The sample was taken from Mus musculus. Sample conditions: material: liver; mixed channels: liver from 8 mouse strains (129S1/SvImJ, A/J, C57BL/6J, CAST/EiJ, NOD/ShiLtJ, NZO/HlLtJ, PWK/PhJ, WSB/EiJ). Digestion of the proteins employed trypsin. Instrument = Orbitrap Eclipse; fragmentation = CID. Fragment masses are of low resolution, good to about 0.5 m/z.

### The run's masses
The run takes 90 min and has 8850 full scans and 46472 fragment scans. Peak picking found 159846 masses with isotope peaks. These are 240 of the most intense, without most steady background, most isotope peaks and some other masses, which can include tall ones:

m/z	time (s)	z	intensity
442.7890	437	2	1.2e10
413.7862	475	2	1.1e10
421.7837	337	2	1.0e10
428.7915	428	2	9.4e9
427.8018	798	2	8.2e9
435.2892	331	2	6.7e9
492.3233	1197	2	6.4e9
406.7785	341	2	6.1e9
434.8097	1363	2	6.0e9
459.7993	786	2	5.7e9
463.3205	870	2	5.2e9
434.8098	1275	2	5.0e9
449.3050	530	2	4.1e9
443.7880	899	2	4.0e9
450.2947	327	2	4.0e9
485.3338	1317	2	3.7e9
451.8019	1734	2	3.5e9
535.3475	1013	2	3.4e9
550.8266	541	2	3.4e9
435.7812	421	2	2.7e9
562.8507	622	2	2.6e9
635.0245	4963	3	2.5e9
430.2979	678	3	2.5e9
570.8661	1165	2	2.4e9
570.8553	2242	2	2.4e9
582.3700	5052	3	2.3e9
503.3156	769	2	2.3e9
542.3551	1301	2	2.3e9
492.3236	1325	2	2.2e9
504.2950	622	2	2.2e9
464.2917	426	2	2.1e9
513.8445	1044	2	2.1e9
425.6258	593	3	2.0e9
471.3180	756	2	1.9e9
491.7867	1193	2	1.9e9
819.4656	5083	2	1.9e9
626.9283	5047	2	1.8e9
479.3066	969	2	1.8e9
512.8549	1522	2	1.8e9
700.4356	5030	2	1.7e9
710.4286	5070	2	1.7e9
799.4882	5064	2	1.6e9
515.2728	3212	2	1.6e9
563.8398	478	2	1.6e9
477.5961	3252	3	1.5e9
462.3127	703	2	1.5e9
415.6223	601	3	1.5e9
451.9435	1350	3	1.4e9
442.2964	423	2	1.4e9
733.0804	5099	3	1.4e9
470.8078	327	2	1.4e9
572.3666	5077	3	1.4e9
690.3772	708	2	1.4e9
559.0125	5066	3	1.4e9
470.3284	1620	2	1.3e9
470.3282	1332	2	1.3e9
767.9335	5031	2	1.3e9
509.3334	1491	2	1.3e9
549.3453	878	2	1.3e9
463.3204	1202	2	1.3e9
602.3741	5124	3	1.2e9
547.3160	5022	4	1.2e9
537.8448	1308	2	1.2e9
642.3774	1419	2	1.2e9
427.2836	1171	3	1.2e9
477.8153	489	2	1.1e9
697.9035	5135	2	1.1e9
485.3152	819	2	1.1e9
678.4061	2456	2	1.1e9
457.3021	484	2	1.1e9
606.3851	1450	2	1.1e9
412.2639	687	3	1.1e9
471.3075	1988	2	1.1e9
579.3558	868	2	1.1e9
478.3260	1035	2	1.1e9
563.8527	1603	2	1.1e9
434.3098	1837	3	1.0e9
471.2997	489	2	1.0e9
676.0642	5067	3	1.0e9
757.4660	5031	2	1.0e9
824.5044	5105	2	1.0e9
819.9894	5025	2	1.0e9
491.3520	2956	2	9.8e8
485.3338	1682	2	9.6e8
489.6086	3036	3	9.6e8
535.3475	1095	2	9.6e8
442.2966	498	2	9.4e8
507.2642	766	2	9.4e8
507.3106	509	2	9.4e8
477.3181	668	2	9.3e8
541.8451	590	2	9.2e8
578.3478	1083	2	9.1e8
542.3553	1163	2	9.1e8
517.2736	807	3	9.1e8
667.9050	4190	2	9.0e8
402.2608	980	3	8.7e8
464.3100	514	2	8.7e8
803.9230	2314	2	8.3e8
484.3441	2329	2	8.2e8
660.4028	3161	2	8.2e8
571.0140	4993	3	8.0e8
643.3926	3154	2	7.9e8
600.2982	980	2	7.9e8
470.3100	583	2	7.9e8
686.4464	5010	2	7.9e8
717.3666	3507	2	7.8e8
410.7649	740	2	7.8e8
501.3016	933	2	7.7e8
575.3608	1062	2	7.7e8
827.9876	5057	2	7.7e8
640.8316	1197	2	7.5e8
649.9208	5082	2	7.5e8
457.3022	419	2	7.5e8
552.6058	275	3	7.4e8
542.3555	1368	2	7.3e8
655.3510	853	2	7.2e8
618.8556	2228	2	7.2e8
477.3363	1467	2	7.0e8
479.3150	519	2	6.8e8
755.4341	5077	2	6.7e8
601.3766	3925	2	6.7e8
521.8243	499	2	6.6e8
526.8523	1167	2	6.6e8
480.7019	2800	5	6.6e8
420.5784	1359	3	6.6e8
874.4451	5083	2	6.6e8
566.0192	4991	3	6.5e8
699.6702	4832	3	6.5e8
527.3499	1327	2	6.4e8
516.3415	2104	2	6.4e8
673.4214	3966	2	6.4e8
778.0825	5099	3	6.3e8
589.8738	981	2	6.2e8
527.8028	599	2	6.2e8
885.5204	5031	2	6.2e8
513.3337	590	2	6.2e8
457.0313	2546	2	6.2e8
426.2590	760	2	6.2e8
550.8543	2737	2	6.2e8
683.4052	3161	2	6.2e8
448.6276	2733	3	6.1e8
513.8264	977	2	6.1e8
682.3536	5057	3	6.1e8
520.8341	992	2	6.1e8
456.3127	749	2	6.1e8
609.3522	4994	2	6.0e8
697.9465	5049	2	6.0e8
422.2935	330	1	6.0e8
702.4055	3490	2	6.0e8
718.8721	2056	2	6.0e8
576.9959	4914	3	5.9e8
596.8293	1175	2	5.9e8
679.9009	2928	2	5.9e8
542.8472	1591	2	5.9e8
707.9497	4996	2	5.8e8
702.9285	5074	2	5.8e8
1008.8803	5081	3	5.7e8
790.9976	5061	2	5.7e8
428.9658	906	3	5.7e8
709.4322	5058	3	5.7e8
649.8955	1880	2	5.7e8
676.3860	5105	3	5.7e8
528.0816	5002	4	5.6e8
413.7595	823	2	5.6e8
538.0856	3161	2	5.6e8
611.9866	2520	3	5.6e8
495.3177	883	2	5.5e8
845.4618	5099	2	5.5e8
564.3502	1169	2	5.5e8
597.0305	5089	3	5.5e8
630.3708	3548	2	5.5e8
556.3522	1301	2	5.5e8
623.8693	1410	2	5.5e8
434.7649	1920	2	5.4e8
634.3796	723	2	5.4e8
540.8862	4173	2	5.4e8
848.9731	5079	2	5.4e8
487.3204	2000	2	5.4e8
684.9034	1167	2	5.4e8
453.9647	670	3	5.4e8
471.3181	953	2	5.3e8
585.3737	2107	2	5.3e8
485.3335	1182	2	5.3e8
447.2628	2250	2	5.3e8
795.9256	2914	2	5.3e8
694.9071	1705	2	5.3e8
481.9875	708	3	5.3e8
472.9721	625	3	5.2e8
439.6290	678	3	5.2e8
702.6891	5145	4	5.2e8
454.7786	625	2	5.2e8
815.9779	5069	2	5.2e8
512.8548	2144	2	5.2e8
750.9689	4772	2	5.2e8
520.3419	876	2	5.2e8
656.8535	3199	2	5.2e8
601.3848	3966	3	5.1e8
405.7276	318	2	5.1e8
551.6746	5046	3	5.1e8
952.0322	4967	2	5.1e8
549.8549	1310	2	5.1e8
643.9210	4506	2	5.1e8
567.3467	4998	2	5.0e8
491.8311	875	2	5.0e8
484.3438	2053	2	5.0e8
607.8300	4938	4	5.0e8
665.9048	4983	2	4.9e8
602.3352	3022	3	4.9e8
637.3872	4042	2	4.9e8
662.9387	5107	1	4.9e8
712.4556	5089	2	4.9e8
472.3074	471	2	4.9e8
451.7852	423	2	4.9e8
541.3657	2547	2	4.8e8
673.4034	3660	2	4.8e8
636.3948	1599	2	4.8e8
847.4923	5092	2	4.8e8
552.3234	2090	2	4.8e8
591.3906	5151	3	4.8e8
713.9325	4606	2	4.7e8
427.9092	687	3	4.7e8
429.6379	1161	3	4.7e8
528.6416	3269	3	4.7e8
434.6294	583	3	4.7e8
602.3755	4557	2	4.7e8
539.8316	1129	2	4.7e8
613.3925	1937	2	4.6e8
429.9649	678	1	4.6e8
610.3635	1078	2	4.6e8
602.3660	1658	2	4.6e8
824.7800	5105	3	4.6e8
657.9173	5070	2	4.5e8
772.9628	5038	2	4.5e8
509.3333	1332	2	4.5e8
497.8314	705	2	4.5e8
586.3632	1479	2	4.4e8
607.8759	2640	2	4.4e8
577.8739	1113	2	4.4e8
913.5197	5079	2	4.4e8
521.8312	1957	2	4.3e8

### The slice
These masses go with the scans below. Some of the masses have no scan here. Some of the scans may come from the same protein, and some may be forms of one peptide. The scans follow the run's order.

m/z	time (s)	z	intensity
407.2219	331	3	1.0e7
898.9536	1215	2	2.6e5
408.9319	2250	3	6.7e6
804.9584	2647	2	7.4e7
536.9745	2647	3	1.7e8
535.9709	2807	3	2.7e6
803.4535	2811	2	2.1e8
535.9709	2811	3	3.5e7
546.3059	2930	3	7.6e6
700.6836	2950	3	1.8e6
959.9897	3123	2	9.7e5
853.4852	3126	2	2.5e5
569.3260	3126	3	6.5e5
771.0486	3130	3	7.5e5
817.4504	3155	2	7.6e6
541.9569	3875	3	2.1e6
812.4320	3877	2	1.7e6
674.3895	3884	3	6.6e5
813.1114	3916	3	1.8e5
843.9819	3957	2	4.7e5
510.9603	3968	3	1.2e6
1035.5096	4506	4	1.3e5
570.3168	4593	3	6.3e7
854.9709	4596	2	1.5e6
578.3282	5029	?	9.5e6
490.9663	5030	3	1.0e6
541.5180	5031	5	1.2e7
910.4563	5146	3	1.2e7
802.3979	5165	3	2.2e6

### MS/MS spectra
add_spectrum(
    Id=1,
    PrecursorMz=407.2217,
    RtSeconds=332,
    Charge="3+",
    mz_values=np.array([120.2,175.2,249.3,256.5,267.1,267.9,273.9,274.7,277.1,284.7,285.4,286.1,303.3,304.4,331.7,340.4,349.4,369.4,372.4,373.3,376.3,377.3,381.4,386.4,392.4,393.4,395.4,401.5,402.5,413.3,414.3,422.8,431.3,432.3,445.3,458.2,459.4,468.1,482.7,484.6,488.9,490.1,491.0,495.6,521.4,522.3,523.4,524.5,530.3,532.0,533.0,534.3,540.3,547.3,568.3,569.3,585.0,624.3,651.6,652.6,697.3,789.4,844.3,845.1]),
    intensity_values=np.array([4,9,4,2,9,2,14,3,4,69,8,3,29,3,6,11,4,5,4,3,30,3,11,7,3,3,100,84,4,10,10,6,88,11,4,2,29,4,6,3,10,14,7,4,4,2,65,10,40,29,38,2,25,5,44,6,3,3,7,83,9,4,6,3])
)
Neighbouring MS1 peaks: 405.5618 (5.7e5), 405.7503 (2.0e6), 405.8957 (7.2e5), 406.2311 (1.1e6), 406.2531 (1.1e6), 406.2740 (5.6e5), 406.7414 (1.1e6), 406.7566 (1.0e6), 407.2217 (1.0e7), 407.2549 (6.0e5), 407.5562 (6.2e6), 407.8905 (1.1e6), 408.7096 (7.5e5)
Peptide call: [TMTpro]-AFEHQQR
Confidence in the match: 99%
Could also be: none
Peaks accounted for:
ion	m/z
immonium F	120.2
y(1)	175.2
y(4)²⁺	284.7
y(2)	303.3
y(5)-H2O²⁺	340.4
y(5)²⁺	349.4
b(1)	376.3
b(1)+i	377.3
b(4)²⁺	395.4
p-H2O³⁺	401.5
y(3)-H2O	413.3
y(6)²⁺	422.8
y(3)	431.3
y(3)+i	432.3
b(5)²⁺	459.4
b(2) or b(6)²⁺	523.4
y(4)	568.3
y(4)+i	569.3
b(3)	652.6
y(5)	697.3
b(4)	789.4

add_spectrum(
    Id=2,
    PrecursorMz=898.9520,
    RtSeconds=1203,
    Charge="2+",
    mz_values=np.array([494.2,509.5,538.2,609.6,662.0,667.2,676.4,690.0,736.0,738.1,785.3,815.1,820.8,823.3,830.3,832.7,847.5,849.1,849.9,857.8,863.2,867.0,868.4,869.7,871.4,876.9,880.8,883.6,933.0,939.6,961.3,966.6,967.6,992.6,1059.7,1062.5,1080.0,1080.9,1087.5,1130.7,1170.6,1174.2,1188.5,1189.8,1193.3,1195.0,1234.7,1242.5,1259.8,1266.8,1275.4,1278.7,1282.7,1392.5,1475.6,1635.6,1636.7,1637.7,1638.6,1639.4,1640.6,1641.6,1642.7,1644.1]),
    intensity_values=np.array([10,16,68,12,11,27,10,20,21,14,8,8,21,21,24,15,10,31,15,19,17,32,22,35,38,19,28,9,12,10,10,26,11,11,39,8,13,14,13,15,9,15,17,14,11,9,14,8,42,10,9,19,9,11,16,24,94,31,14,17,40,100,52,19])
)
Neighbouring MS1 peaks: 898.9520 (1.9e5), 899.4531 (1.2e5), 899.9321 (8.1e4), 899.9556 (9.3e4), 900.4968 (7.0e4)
Peptide call: [TMTpro]-NCSETQYESK[TMTpro]
Confidence in the match: 99%
Could also be: none
Peaks accounted for:
ion	m/z
a(2)	494.2
y(2)	538.2
y(3)	667.2
y(9)²⁺	690.0
b(4)	738.1
y(4)	830.3
y(6)	1059.7
y(7)	1188.5
b(8)-NH3	1242.5
y(8)	1275.4

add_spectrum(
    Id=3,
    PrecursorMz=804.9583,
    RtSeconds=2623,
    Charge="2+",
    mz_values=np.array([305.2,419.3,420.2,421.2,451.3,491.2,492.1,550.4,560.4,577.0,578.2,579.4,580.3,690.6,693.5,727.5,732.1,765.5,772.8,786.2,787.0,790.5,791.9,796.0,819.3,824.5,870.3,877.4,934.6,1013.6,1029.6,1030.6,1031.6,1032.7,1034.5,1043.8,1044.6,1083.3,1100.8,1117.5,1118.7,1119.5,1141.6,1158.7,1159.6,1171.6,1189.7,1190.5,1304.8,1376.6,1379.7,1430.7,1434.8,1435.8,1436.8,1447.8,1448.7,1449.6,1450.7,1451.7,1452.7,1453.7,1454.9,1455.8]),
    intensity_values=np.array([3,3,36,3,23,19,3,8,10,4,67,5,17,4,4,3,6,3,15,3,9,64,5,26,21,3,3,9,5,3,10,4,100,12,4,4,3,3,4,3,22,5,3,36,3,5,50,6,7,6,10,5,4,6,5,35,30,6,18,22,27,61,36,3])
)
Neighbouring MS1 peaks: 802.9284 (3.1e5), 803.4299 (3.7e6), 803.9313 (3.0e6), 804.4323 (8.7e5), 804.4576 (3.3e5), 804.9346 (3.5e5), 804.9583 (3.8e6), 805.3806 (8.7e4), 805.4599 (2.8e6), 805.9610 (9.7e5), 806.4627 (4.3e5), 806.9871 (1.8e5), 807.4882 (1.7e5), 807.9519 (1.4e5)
Peptide call: [TMTpro]-DASPGSPLEK[TMTpro]
Confidence in the match: 99%
Could also be: none
Peaks accounted for:
ion	m/z
b(1)	420.2
b(1)+i	421.2
y(1)	451.3
b(2)	491.2
b(2)+i	492.1
a(3)	550.4
b(3)	578.2
b(3)+i	579.4
y(2)	580.3
y(3)	693.5
y(4)	790.5
p-H2O²⁺	796.0
b(6)	819.3
y(5)	877.4
y(6)	934.6
y(7)-H2O	1013.6
b(8)	1029.6
b(8)+i	1030.6
y(7)	1031.6
y(7)+i	1032.7
y(8)	1118.7
b(9)-NH3	1141.6
b(9)	1158.7
b(9)+i	1159.6
y(9)-H2O	1171.6
y(9)	1189.7

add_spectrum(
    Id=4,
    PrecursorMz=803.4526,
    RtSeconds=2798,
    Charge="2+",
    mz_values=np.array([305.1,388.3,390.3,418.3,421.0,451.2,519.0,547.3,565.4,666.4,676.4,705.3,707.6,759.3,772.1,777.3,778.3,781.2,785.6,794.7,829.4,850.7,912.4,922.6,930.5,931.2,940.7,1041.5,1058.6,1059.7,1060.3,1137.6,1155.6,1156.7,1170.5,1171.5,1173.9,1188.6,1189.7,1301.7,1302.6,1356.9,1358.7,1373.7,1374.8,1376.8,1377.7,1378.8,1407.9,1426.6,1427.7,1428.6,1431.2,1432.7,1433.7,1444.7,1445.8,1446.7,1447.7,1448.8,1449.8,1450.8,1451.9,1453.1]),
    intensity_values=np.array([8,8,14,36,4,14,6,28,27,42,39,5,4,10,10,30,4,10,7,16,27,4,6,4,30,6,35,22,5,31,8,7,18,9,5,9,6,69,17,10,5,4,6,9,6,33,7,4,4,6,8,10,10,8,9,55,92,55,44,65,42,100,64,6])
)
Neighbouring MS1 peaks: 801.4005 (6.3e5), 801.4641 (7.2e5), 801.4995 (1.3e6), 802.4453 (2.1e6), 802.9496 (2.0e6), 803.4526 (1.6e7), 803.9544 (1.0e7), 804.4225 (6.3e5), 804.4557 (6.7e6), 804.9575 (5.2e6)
Peptide call: [TMTpro]-LEETYTNK[TMTpro]
Confidence in the match: 99%
Could also be: none
Peaks accounted for:
ion	m/z
a(1)	390.3
b(1)	418.3
y(1)	451.2
b(2)	547.3
y(2)	565.4
y(3)	666.4
b(3)	676.4
b(4)-H2O	759.3
b(4)	777.3
b(4)+i	778.3
p-H2O²⁺	794.7
y(4)	829.4
b(5)-H2O	922.6
y(5)	930.5
b(6)	1041.5
y(6)	1059.7
b(7)-H2O	1137.6
b(7)	1155.6
b(7)+i	1156.7
y(7)	1188.6
y(7)+i	1189.7

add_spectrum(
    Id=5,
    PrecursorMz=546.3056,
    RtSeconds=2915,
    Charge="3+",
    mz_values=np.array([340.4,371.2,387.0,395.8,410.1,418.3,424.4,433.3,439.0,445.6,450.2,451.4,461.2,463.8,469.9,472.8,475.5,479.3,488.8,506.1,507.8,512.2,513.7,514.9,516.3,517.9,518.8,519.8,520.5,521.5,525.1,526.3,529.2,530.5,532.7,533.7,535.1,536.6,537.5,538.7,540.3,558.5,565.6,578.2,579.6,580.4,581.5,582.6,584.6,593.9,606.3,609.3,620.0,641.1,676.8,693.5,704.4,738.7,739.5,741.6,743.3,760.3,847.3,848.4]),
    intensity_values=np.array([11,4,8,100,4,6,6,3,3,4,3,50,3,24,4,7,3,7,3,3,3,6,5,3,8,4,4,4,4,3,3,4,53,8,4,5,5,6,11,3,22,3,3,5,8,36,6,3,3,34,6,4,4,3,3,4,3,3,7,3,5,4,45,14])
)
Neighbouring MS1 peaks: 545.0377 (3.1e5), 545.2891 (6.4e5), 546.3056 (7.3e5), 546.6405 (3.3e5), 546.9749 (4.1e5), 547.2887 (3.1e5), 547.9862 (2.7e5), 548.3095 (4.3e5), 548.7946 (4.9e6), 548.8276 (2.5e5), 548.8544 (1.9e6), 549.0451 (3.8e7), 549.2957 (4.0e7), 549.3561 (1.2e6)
Against scan 3, the neutral mass is about 27.99 Da heavier. Shared peaks include scan 3's y(1), y(2) and y(3). Shifted by that mass: scan 3's b(3) to 606.3, b(6) to 847.3.
Peptide call: [TMTpro]-DAS[Formyl]PGSPLEK[TMTpro]
Confidence in the match: 80%
Could also be: none
Peaks accounted for:
ion	m/z
y(4)²⁺	395.8
y(1)	451.4
b(7)-H2O²⁺	463.8
b(8)²⁺	529.2
p-H2O³⁺	540.3
y(2)	580.4
y(2)+i	581.5
b(9)²⁺	593.9
b(3)	606.3
y(3)	693.5
b(6)	847.3
b(6)+i	848.4

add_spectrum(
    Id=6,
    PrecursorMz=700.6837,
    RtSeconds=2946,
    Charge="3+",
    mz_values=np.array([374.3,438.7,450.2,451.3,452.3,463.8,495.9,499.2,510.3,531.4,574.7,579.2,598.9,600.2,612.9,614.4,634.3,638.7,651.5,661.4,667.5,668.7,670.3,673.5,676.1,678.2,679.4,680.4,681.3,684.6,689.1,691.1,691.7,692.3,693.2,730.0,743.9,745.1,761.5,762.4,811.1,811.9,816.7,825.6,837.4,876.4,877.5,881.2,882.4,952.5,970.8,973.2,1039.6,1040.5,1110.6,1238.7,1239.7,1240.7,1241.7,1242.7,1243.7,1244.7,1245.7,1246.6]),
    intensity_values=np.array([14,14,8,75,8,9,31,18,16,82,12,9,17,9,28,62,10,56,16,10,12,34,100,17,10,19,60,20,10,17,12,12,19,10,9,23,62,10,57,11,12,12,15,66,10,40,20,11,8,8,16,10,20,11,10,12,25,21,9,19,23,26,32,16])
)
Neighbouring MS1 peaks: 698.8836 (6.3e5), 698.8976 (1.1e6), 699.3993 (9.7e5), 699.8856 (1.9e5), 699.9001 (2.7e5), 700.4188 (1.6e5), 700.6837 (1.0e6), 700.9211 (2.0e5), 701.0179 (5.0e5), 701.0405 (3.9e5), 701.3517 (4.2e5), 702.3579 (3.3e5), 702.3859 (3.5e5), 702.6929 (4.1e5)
Peptide call: [TMTpro]-GTHM[Oxidation]ENAYDFYK[TMTpro]
Confidence in the match: 99%
Could also be: none
Peaks accounted for:
ion	m/z
b(4)²⁺	374.3
b(5)²⁺ or y(4)²⁺	438.7
y(1)	451.3
y(1)+i	452.3
b(6)²⁺	495.9
b(7)²⁺	531.4
y(7)²⁺ or b(8)²⁺	612.9
y(2)	614.4
b(9)-H2O²⁺	661.4
b(9)²⁺	670.3
b(10)²⁺	743.9
y(3)	761.5
y(3)+i	762.4
b(11)²⁺	825.6
b(5) or y(4)	876.4
y(5)	1039.6
y(5)+i	1040.5
y(6)	1110.6

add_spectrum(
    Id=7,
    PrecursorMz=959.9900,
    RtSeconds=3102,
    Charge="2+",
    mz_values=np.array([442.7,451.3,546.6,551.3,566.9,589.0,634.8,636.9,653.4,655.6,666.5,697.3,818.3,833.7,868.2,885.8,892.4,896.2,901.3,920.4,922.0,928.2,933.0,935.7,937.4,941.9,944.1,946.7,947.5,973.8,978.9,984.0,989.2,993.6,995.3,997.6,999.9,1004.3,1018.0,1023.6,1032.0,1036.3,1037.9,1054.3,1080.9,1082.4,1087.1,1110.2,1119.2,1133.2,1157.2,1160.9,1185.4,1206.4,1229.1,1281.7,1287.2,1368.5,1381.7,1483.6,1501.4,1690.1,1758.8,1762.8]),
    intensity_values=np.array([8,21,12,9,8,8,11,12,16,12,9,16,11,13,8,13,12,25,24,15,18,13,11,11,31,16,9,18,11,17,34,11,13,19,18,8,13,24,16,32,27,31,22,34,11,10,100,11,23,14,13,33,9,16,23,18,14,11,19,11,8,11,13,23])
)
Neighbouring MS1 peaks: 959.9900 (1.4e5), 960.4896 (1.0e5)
Peptide call: [TMTpro]-MDST[Formyl]EPPYSQK[TMTpro]
Confidence in the match: 25%
Could also be: [TMTpro]-MDS[Formyl]TEPPYSQK[TMTpro], 10%
Localization is not certain.
Fragments explained for the leading candidate:
ion	m/z
y(1)	451.3
b(2)	551.3
y(3)	666.5
a(5)	868.2
b(5)	896.2
b(6)	993.6
y(6)	1023.6
y(8)	1281.7
y(9)	1368.5
y(10)	1483.6

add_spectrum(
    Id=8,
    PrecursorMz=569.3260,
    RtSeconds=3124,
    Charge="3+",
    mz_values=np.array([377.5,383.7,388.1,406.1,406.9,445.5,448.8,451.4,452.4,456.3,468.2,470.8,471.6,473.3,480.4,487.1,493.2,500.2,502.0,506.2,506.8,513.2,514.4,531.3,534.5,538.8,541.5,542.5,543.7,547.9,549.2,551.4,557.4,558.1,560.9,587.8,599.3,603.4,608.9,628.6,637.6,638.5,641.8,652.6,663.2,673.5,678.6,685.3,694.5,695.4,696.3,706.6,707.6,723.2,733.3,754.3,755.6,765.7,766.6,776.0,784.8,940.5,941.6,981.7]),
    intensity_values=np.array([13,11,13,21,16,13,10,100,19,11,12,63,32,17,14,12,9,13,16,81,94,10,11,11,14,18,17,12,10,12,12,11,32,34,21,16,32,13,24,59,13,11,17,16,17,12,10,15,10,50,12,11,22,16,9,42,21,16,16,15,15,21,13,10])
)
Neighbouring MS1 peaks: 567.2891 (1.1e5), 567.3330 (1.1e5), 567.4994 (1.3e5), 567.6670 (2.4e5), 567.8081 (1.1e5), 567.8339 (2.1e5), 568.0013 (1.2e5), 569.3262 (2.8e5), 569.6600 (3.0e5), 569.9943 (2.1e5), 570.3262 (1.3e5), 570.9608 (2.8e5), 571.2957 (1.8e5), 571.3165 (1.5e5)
Peptide call: [TMTpro]-PAPAIGEAEDK[TMTpro]
Confidence in the match: 99%
Could also be: none
Peaks accounted for:
ion	m/z
y(1)	451.4
y(1)+i	452.4
b(7)²⁺	470.8
b(2)	473.3
b(8)²⁺	506.8
b(10)²⁺	628.6
y(3)	695.4
y(3)+i	696.3
b(5)	754.3
b(7)	940.5
b(7)+i	941.6

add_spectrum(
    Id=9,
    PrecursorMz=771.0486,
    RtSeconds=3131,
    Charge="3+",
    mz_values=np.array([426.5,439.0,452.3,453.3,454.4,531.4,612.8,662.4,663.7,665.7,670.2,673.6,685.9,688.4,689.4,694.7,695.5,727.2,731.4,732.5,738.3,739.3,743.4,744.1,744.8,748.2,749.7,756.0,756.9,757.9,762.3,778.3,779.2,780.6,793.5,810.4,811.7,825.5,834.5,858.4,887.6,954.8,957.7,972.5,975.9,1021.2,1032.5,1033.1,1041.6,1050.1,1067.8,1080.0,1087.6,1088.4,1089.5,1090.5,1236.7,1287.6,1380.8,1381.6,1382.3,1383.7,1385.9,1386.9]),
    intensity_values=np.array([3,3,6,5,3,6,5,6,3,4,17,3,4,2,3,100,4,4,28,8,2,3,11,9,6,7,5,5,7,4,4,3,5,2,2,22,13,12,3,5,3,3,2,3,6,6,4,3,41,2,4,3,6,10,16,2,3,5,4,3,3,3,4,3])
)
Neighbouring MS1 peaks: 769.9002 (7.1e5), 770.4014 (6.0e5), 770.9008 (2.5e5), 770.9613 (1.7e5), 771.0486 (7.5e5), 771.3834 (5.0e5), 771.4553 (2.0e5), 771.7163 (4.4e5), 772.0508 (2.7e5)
Relative to scan 6, the neutral mass is about 211.09 Da heavier. The peaks in common include scan 6's b(7)²⁺, b(9)²⁺ and b(10)²⁺. Shifted by that mass: scan 6's y(1) to 662.4 (y(3) here).
Peptide call: [TMTpro]-GTHM[Oxidation]ENAYDFYK[TMTpro]PN
Confidence in the match: 98%
Could also be: none
Peaks accounted for:
ion	m/z
b(7)²⁺	531.4
b(8)²⁺	612.8
y(3)	662.4
b(9)²⁺	670.2
b(12)³⁺	694.7
b(10)²⁺	744.1
y(4) or b(11)²⁺	825.5
b(5)-H2O	858.4
b(12)²⁺	1041.6
y(6)	1087.6

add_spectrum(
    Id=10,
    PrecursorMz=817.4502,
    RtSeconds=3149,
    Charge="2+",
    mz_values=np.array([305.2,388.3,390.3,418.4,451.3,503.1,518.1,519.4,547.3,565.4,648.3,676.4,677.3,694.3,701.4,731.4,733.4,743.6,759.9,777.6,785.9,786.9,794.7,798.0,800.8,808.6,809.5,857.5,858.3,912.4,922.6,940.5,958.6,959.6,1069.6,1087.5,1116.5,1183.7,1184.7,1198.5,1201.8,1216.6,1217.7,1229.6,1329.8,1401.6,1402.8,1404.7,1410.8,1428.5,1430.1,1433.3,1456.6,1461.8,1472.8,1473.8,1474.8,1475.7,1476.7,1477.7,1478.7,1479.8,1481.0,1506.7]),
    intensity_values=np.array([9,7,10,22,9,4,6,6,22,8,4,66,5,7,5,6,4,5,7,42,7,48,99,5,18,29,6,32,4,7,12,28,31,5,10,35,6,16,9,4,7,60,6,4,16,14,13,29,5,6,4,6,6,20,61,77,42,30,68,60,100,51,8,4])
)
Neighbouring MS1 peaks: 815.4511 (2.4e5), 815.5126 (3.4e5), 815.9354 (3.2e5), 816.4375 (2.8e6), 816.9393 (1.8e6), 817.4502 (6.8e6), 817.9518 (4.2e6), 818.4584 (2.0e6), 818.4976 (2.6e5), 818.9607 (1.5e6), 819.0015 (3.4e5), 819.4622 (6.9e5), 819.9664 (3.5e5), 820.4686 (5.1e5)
Compared with scan 4, this peptide measures about 28.00 Da heavier. Shared peaks include scan 4's b(1), b(2), b(3), y(1) and y(2). Moved by the same mass: scan 4's b(6) to 1069.6, b(7) to 1183.7, y(3) to 694.3, y(4) to 857.5, y(5) to 958.6.
Peptide call: [TMTpro]-LEETYT[Formyl]NK[TMTpro]
Confidence in the match: 90%
Could also be: none
Peaks accounted for:
ion	m/z
a(1)	390.3
b(1)	418.4
y(1)	451.3
a(2)	519.4
b(2)	547.3
y(2)	565.4
a(3)	648.3
b(3)	676.4
y(3)	694.3
p-H2O²⁺	808.6
y(4)	857.5
y(4)+i	858.3
b(5)-H2O	922.6
b(5)	940.5
y(5)	958.6
y(5)+i	959.6
b(6)	1069.6
y(6)	1087.5
b(7)	1183.7
b(7)+i	1184.7
y(7)-H2O	1198.5
y(7)	1216.6
y(7)+i	1217.7

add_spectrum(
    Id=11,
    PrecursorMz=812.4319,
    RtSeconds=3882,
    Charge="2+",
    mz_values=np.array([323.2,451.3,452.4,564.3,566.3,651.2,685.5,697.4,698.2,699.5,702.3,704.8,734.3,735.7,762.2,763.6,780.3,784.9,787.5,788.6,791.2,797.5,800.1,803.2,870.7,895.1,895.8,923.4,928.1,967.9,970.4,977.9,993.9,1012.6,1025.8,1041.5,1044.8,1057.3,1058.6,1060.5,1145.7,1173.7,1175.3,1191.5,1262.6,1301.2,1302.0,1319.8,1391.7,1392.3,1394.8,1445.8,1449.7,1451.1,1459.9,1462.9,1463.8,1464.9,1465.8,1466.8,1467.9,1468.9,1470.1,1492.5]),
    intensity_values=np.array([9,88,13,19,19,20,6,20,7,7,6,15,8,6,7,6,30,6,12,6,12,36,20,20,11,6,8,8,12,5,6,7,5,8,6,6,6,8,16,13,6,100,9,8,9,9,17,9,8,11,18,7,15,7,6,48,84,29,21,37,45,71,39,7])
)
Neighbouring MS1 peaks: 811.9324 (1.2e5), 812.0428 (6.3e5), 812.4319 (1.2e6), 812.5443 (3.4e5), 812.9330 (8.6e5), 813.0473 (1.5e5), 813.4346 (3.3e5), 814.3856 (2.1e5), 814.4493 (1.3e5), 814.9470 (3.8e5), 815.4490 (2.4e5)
Peptide call: [TMTpro]-GSYSDLMDK[TMTpro]
Confidence in the match: 99%
Could also be: none
Peaks accounted for:
ion	m/z
y(1)	451.3
y(1)+i	452.4
y(2)	566.3
y(3)	697.4
b(4)	699.5
p-H2O²⁺	803.2
y(6)	1012.6
b(7)-NH3	1041.5
b(7)	1058.6
a(8)	1145.7
b(8)	1173.7
y(7)	1175.3
y(8)	1262.6

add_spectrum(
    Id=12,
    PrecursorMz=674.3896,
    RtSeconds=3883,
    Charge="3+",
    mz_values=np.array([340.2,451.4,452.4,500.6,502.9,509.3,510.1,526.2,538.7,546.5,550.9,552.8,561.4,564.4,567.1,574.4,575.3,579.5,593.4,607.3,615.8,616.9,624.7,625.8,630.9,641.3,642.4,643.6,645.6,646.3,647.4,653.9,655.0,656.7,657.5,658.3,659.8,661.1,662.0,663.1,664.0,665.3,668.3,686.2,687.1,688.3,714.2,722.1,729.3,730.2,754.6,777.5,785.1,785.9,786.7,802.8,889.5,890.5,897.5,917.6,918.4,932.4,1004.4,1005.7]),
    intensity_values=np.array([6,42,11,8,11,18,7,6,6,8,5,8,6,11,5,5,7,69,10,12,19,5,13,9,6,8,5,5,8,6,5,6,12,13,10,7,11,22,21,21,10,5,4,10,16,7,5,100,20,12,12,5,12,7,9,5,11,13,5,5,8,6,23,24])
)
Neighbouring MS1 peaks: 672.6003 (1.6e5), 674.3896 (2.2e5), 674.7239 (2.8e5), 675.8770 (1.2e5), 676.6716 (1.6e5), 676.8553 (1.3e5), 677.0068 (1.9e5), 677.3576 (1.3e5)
Peptide call: [TMTpro]-LQENQSPELVQK[TMTpro]
Confidence in the match: 99%
Could also be: none
Peaks accounted for:
ion	m/z
y(1)	451.4
y(1)+i	452.4
b(6)²⁺	502.9
y(6)²⁺	509.3
b(2)	546.5
y(7)²⁺	552.8
y(2)-H2O	561.4
y(2)	579.5
b(8)²⁺	615.8
b(10)²⁺	722.1
a(5)	889.5
b(5)	917.6
b(6)	1004.4

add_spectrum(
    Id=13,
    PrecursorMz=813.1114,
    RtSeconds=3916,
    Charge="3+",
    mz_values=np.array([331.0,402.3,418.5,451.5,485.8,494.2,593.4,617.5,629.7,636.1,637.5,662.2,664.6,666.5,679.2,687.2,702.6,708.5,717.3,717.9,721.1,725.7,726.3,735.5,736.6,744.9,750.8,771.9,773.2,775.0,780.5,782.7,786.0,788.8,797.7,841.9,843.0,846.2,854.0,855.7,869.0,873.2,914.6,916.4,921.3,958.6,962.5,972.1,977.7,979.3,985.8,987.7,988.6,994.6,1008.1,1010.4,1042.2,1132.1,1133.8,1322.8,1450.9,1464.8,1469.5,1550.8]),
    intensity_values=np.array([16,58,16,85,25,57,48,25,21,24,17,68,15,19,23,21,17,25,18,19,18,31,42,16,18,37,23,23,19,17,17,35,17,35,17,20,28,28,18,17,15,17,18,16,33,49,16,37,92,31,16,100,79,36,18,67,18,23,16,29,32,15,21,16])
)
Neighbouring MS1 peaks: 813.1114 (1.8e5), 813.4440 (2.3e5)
Peptide call: [TMTpro]-LSSSADTNGNAQPSPLAAK[TMTpro]
Confidence in the match: 99%
Could also be: none
Peaks accounted for:
ion	m/z
b(1)	418.5
y(1)	451.5
y(3)	593.4
b(10)-H2O²⁺	617.5
b(11)²⁺	662.2
b(12)²⁺	726.3
y(12)²⁺	736.6
b(17)²⁺	958.6
y(7)	987.7
y(7)+i	988.6
y(18)²⁺	1010.4
b(11)	1322.8
b(12)	1450.9

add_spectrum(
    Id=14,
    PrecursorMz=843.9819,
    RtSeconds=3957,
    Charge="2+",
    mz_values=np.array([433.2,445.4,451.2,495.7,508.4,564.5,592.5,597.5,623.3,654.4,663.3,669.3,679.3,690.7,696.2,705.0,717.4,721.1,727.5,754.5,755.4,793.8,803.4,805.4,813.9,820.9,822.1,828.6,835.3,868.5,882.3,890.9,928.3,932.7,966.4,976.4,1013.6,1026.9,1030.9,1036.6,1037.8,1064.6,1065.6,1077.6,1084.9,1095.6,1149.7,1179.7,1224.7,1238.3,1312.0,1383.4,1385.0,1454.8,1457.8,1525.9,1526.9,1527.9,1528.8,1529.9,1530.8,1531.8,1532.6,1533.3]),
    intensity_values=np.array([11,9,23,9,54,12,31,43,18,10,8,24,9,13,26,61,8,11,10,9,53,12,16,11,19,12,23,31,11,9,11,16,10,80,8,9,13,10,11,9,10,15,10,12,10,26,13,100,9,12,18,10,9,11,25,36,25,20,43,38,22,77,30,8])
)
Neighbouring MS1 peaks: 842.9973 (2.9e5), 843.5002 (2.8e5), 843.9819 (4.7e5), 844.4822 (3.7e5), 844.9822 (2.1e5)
Peptide call: [TMTpro]-ASEYPLVDGK[TMTpro]
Confidence in the match: 99%
Could also be: none
Peaks accounted for:
ion	m/z
b(2)-H2O	445.4
y(1)	451.2
y(2)	508.4
a(3)	564.5
b(3)	592.5
y(3)	623.3
a(4)	727.5
b(4)	755.4
y(6)	932.7
b(7)	1064.6
b(7)+i	1065.6
y(7)-H2O	1077.6
y(7)	1095.6
b(8)	1179.7
y(8)	1224.7

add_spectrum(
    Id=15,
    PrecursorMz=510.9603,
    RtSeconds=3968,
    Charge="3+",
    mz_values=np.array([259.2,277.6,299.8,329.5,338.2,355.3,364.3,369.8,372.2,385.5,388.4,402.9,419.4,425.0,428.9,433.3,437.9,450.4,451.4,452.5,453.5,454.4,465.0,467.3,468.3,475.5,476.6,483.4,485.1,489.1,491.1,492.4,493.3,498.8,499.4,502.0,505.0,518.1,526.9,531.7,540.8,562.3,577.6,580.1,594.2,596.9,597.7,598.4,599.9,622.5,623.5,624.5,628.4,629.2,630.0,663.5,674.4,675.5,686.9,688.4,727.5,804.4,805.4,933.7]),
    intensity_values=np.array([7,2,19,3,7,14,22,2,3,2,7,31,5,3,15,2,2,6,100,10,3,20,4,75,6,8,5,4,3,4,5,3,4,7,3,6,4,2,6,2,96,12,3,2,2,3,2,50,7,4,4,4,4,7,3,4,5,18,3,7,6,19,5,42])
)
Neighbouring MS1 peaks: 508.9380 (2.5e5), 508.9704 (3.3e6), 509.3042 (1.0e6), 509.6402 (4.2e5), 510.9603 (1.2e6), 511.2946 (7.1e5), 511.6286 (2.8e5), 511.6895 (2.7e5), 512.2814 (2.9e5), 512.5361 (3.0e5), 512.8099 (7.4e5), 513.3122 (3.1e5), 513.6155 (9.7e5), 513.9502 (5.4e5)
Peptide call: [TMTpro]-QELEEFK[TMTpro]
Confidence in the match: 99%
Could also be: none
Peaks accounted for:
ion	m/z
y(2)²⁺	299.8
y(3)²⁺	364.3
b(4)²⁺	402.9
y(4)²⁺	428.9
b(1)	433.3
y(1)	451.4
y(1)+i	452.5
b(5)²⁺	467.3
b(6)²⁺	540.8
b(2)	562.3
y(2)	598.4
b(3)	675.5
y(3)	727.5
b(4)	804.4
b(4)+i	805.4
b(5)	933.7

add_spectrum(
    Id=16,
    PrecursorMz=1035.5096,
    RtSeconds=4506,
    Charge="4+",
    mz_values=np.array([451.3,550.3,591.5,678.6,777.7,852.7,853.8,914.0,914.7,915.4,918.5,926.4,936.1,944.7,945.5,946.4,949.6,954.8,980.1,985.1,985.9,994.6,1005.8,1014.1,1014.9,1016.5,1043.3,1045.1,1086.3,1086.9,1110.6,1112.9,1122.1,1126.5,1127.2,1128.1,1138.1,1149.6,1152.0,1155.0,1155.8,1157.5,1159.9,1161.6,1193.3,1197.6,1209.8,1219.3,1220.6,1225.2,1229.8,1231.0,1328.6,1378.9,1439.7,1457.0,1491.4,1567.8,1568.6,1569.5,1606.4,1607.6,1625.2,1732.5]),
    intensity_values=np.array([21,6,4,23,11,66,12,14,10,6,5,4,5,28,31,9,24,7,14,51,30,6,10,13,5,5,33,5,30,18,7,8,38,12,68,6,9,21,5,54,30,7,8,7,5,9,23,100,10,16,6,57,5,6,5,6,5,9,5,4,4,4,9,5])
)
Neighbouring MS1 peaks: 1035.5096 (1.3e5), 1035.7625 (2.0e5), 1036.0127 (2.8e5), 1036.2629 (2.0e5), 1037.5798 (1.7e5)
Peptide call: [TMTpro]-EEAQAGEQDLNHEAAADPAPSPPNDFQNNVQVK[TMTpro]
Confidence in the match: 90%
Could also be: none
Peaks accounted for:
ion	m/z
y(1)	451.3
y(2)	550.3
y(3)	678.6
y(4)	777.7
y(12)²⁺	852.7
b(14)²⁺	914.0
y(14)²⁺	944.7
b(15)²⁺	949.6
y(15)²⁺	980.1
b(16)²⁺	985.1
y(6)	1005.8
y(17)²⁺	1086.3
y(18)-H2O²⁺ or y(18)-NH3²⁺	1112.9
b(19)²⁺	1126.5
b(21)-H2O²⁺	1209.8
b(27)²⁺	1567.8
y(27)²⁺ or b(28)²⁺	1625.2

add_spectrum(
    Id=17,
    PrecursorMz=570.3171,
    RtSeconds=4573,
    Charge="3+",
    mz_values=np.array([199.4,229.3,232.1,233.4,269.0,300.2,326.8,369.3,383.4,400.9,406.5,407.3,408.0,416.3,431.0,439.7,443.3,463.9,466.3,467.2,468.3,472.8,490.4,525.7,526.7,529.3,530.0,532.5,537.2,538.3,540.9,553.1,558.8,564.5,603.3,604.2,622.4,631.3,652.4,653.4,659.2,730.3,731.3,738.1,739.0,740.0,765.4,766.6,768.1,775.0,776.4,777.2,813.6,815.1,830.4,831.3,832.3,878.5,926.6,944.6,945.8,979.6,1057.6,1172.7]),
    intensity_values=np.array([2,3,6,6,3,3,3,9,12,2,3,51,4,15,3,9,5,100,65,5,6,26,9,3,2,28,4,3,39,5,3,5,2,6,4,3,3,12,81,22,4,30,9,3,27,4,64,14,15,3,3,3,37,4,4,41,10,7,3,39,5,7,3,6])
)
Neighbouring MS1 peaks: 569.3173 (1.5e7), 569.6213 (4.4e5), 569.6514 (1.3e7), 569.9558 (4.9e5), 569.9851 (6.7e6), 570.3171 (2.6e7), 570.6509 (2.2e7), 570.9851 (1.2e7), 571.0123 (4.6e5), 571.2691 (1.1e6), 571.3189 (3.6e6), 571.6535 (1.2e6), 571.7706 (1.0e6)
Peptide call: [TMTpro]-YYVTIIDAPGHR
Confidence in the match: 99%
Could also be: none
Peaks accounted for:
ion	m/z
y(6)²⁺	326.8
y(3)	369.3
y(7)²⁺	383.4
b(4)²⁺	416.3
y(8)²⁺	439.7
y(4)	466.3
y(4)+i	467.2
b(1)	468.3
b(5)²⁺	472.8
y(9)²⁺	490.4
b(6)²⁺	529.3
y(5)	537.2
y(5)+i	538.3
a(2)	603.3
b(8)²⁺	622.4
b(2)	631.3
y(6)	652.4
y(6)+i	653.4
b(3)	730.3
b(3)+i	731.3
y(7)	765.4
y(7)+i	766.6
b(11)²⁺	768.1
b(4)	831.3
b(4)+i	832.3
y(8)	878.5
b(5)-H2O	926.6
b(5)	944.6
y(9)	979.6
b(6)	1057.6
b(7)	1172.7

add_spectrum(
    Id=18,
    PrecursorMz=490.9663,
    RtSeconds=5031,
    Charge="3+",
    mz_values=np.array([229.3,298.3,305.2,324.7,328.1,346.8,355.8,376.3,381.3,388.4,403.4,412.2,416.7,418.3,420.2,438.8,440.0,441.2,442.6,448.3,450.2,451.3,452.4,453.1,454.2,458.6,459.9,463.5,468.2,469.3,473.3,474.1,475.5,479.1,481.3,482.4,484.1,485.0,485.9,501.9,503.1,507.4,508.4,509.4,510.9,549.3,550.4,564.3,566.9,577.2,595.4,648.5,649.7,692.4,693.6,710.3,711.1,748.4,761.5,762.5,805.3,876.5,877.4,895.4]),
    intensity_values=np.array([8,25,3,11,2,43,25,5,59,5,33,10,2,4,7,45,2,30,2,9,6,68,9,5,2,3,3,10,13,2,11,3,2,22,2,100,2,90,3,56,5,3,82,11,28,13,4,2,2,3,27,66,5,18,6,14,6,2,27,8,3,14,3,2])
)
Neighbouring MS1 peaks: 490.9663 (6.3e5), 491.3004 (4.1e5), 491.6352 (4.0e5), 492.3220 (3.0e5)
Peptide call: [TMTpro]-IMVLDSGK[TMTpro]
Confidence in the match: 99%
Could also be: none
Peaks accounted for:
ion	m/z
y(3)²⁺	298.3
b(3)²⁺	324.7
y(4)²⁺	355.8
b(4)²⁺	381.3
y(5)²⁺	412.2
b(1)	418.3
b(5)²⁺	438.8
y(1)	451.3
y(1)+i	452.4
b(6)-H2O²⁺	473.3
b(6)²⁺	482.4
p-H2O³⁺	485.0
b(7)-H2O²⁺	501.9
y(2)	508.4
y(2)+i	509.4
b(7)²⁺	510.9
b(2)	549.3
b(2)+i	550.4
y(3)	595.4
b(3)	648.5
y(4)-H2O	692.4
y(4)-H2O+i	693.6
y(4)	710.3
y(4)+i	711.1
b(4)	761.5
b(4)+i	762.5
b(5)	876.5
b(5)+i	877.4

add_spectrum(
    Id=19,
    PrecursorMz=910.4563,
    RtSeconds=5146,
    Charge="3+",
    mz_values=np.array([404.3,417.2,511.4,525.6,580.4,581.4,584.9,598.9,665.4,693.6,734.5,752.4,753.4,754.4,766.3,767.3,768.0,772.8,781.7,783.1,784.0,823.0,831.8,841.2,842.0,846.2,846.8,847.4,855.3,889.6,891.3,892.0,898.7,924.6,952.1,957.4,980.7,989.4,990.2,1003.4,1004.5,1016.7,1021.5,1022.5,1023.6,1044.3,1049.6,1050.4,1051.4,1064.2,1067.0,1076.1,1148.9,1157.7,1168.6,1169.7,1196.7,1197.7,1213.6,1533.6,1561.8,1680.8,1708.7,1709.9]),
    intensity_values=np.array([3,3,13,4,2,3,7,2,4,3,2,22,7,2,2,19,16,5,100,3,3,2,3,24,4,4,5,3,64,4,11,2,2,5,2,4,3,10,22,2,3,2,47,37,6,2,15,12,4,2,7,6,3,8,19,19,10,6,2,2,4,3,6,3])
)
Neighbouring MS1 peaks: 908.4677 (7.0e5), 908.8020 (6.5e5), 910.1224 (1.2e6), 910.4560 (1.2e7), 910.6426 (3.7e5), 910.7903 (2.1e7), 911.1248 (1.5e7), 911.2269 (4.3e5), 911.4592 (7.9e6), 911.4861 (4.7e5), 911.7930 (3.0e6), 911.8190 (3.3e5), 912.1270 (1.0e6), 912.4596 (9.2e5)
Peptide call: [TMTpro]-VNFSPPGDTS[Formyl]NLFPGTWYLER
Confidence in the match: 45%
Could also be: [TMTpro]-VNFSPPGDT[Formyl]SNLFPGTWYLER, 40%
Localization is not certain.
Fragments explained for the leading candidate:
ion	m/z
b(1)	404.3
y(3)	417.2
y(8)²⁺	511.4
y(4)	580.4
y(9)²⁺	584.9
b(3)	665.4
b(4)-H2O	734.5
b(4)	752.4
b(4)+i	753.4
y(5)	766.3
b(12)²⁺	781.7
b(13)-H2O²⁺	846.2
b(13)²⁺	855.3
y(7)	924.6
y(17)-H2O²⁺	980.7
y(17)²⁺	989.4
y(8)-NH3	1004.5
y(8)	1021.5
y(8)+i	1022.5
y(9)	1168.6
b(19)²⁺	1213.6
b(12)	1561.8

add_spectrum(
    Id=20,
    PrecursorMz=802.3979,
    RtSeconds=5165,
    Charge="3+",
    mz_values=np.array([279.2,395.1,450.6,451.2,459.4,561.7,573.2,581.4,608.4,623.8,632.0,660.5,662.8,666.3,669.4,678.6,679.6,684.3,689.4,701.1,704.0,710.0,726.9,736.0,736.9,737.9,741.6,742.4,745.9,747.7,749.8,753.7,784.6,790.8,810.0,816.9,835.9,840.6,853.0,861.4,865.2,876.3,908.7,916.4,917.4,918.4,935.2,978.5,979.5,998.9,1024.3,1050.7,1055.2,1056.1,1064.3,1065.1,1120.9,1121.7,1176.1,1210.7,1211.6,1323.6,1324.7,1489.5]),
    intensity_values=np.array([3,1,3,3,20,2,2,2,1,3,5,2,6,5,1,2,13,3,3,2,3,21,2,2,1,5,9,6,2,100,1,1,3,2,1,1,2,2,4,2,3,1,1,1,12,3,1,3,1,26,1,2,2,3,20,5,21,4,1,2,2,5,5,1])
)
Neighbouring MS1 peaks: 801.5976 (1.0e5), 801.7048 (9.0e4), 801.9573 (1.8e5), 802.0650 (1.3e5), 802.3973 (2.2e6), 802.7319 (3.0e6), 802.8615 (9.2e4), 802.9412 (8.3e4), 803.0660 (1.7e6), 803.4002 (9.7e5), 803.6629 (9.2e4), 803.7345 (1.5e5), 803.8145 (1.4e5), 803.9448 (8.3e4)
Peptide call: [TMTpro]-QAGNNQPFTLDDVQYMIF
Confidence in the match: 90%
Could also be: none
Peaks accounted for:
ion	m/z
y(2)	279.2
b(6)²⁺	459.4
y(4)	573.2
b(9)²⁺	632.0
b(10)-H2O²⁺	679.6
y(5)-NH3	684.3
b(11)²⁺	745.9
b(17)³⁺	747.7
b(13)²⁺	853.0
b(6)	917.4
b(6)+i	918.4
b(15)²⁺	998.9
b(16)²⁺	1064.3
b(17)²⁺	1120.9

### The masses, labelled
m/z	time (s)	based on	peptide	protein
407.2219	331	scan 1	[TMTpro]-AFEHQQR	Abcc2
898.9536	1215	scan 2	[TMTpro]-NCSETQYESK[TMTpro]	Ywhag
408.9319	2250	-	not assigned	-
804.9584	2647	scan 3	[TMTpro]-DASPGSPLEK[TMTpro]	Hmgcs2
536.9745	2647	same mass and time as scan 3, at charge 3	[TMTpro]-DASPGSPLEK[TMTpro]	Hmgcs2
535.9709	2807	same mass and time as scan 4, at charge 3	[TMTpro]-LEETYTNK[TMTpro]	Hmgcs2
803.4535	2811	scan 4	[TMTpro]-LEETYTNK[TMTpro]	Hmgcs2
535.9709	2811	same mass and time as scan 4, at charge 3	[TMTpro]-LEETYTNK[TMTpro]	Hmgcs2
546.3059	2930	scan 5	[TMTpro]-DAS[Formyl]PGSPLEK[TMTpro] (uncertain)	Hmgcs2, if the peptide is right
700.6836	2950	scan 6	[TMTpro]-GTHM[Oxidation]ENAYDFYK[TMTpro]	Hmgcs2
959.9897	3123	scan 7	[TMTpro]-MDST[Formyl]EPPYSQK[TMTpro] (only a guess)	Eef1a1, if the peptide is right
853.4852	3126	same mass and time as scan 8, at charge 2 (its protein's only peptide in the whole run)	[TMTpro]-PAPAIGEAEDK[TMTpro]	Ybx3 (rests on one peptide)
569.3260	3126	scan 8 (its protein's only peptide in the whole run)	[TMTpro]-PAPAIGEAEDK[TMTpro]	Ybx3 (rests on one peptide)
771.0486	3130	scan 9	[TMTpro]-GTHM[Oxidation]ENAYDFYK[TMTpro]PN	Hmgcs2
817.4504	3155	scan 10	[TMTpro]-LEETYT[Formyl]NK[TMTpro]	Hmgcs2
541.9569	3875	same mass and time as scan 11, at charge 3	[TMTpro]-GSYSDLMDK[TMTpro]	Abcc2
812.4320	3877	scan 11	[TMTpro]-GSYSDLMDK[TMTpro]	Abcc2
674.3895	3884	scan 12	[TMTpro]-LQENQSPELVQK[TMTpro]	Os9
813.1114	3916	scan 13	[TMTpro]-LSSSADTNGNAQPSPLAAK[TMTpro]	Sorbs1
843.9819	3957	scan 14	[TMTpro]-ASEYPLVDGK[TMTpro]	Hmgcs2
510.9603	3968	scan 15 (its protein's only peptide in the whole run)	[TMTpro]-QELEEFK[TMTpro]	Pet100 (rests on one peptide)
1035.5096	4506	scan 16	[TMTpro]-EEAQAGEQDLNHEAAADPAPSPPNDFQNNVQVK[TMTpro]	Os9
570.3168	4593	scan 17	[TMTpro]-YYVTIIDAPGHR	Eef1a1
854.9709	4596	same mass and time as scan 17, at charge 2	[TMTpro]-YYVTIIDAPGHR	Eef1a1
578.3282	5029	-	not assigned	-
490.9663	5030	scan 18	[TMTpro]-IMVLDSGK[TMTpro]	Abcc2
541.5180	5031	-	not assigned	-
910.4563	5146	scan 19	[TMTpro]-VNFSPPGDTS[Formyl]NLFPGTWYLER (site uncertain)	Hmgcs2
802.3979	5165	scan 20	[TMTpro]-QAGNNQPFTLDDVQYMIF	Hmgcs2

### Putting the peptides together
- Scans 1, 11 and 18: 3 peptides of ATP-binding cassette sub-family C member 2 (Abcc2, Q8VI47). These scans cover residues 841-849, 1173-1179 and 1502-1509 of its 1543 residues.
- Scans 3, 4, 6, 9, 10, 14, 19 and 20: 7 peptides of Hydroxymethylglutaryl-CoA synthase, mitochondrial (Hmgcs2, P54869). These scans cover residues 232-245, 247-256, 283-300, 343-350, 428-437 and 474-494 of its 508 residues. Scan 5 may belong here too.
- Scans 12 and 16: 2 peptides of Protein OS-9 (Os9, Q8K2C7). These scans cover residues 324-356 and 509-520 of its 672 residues.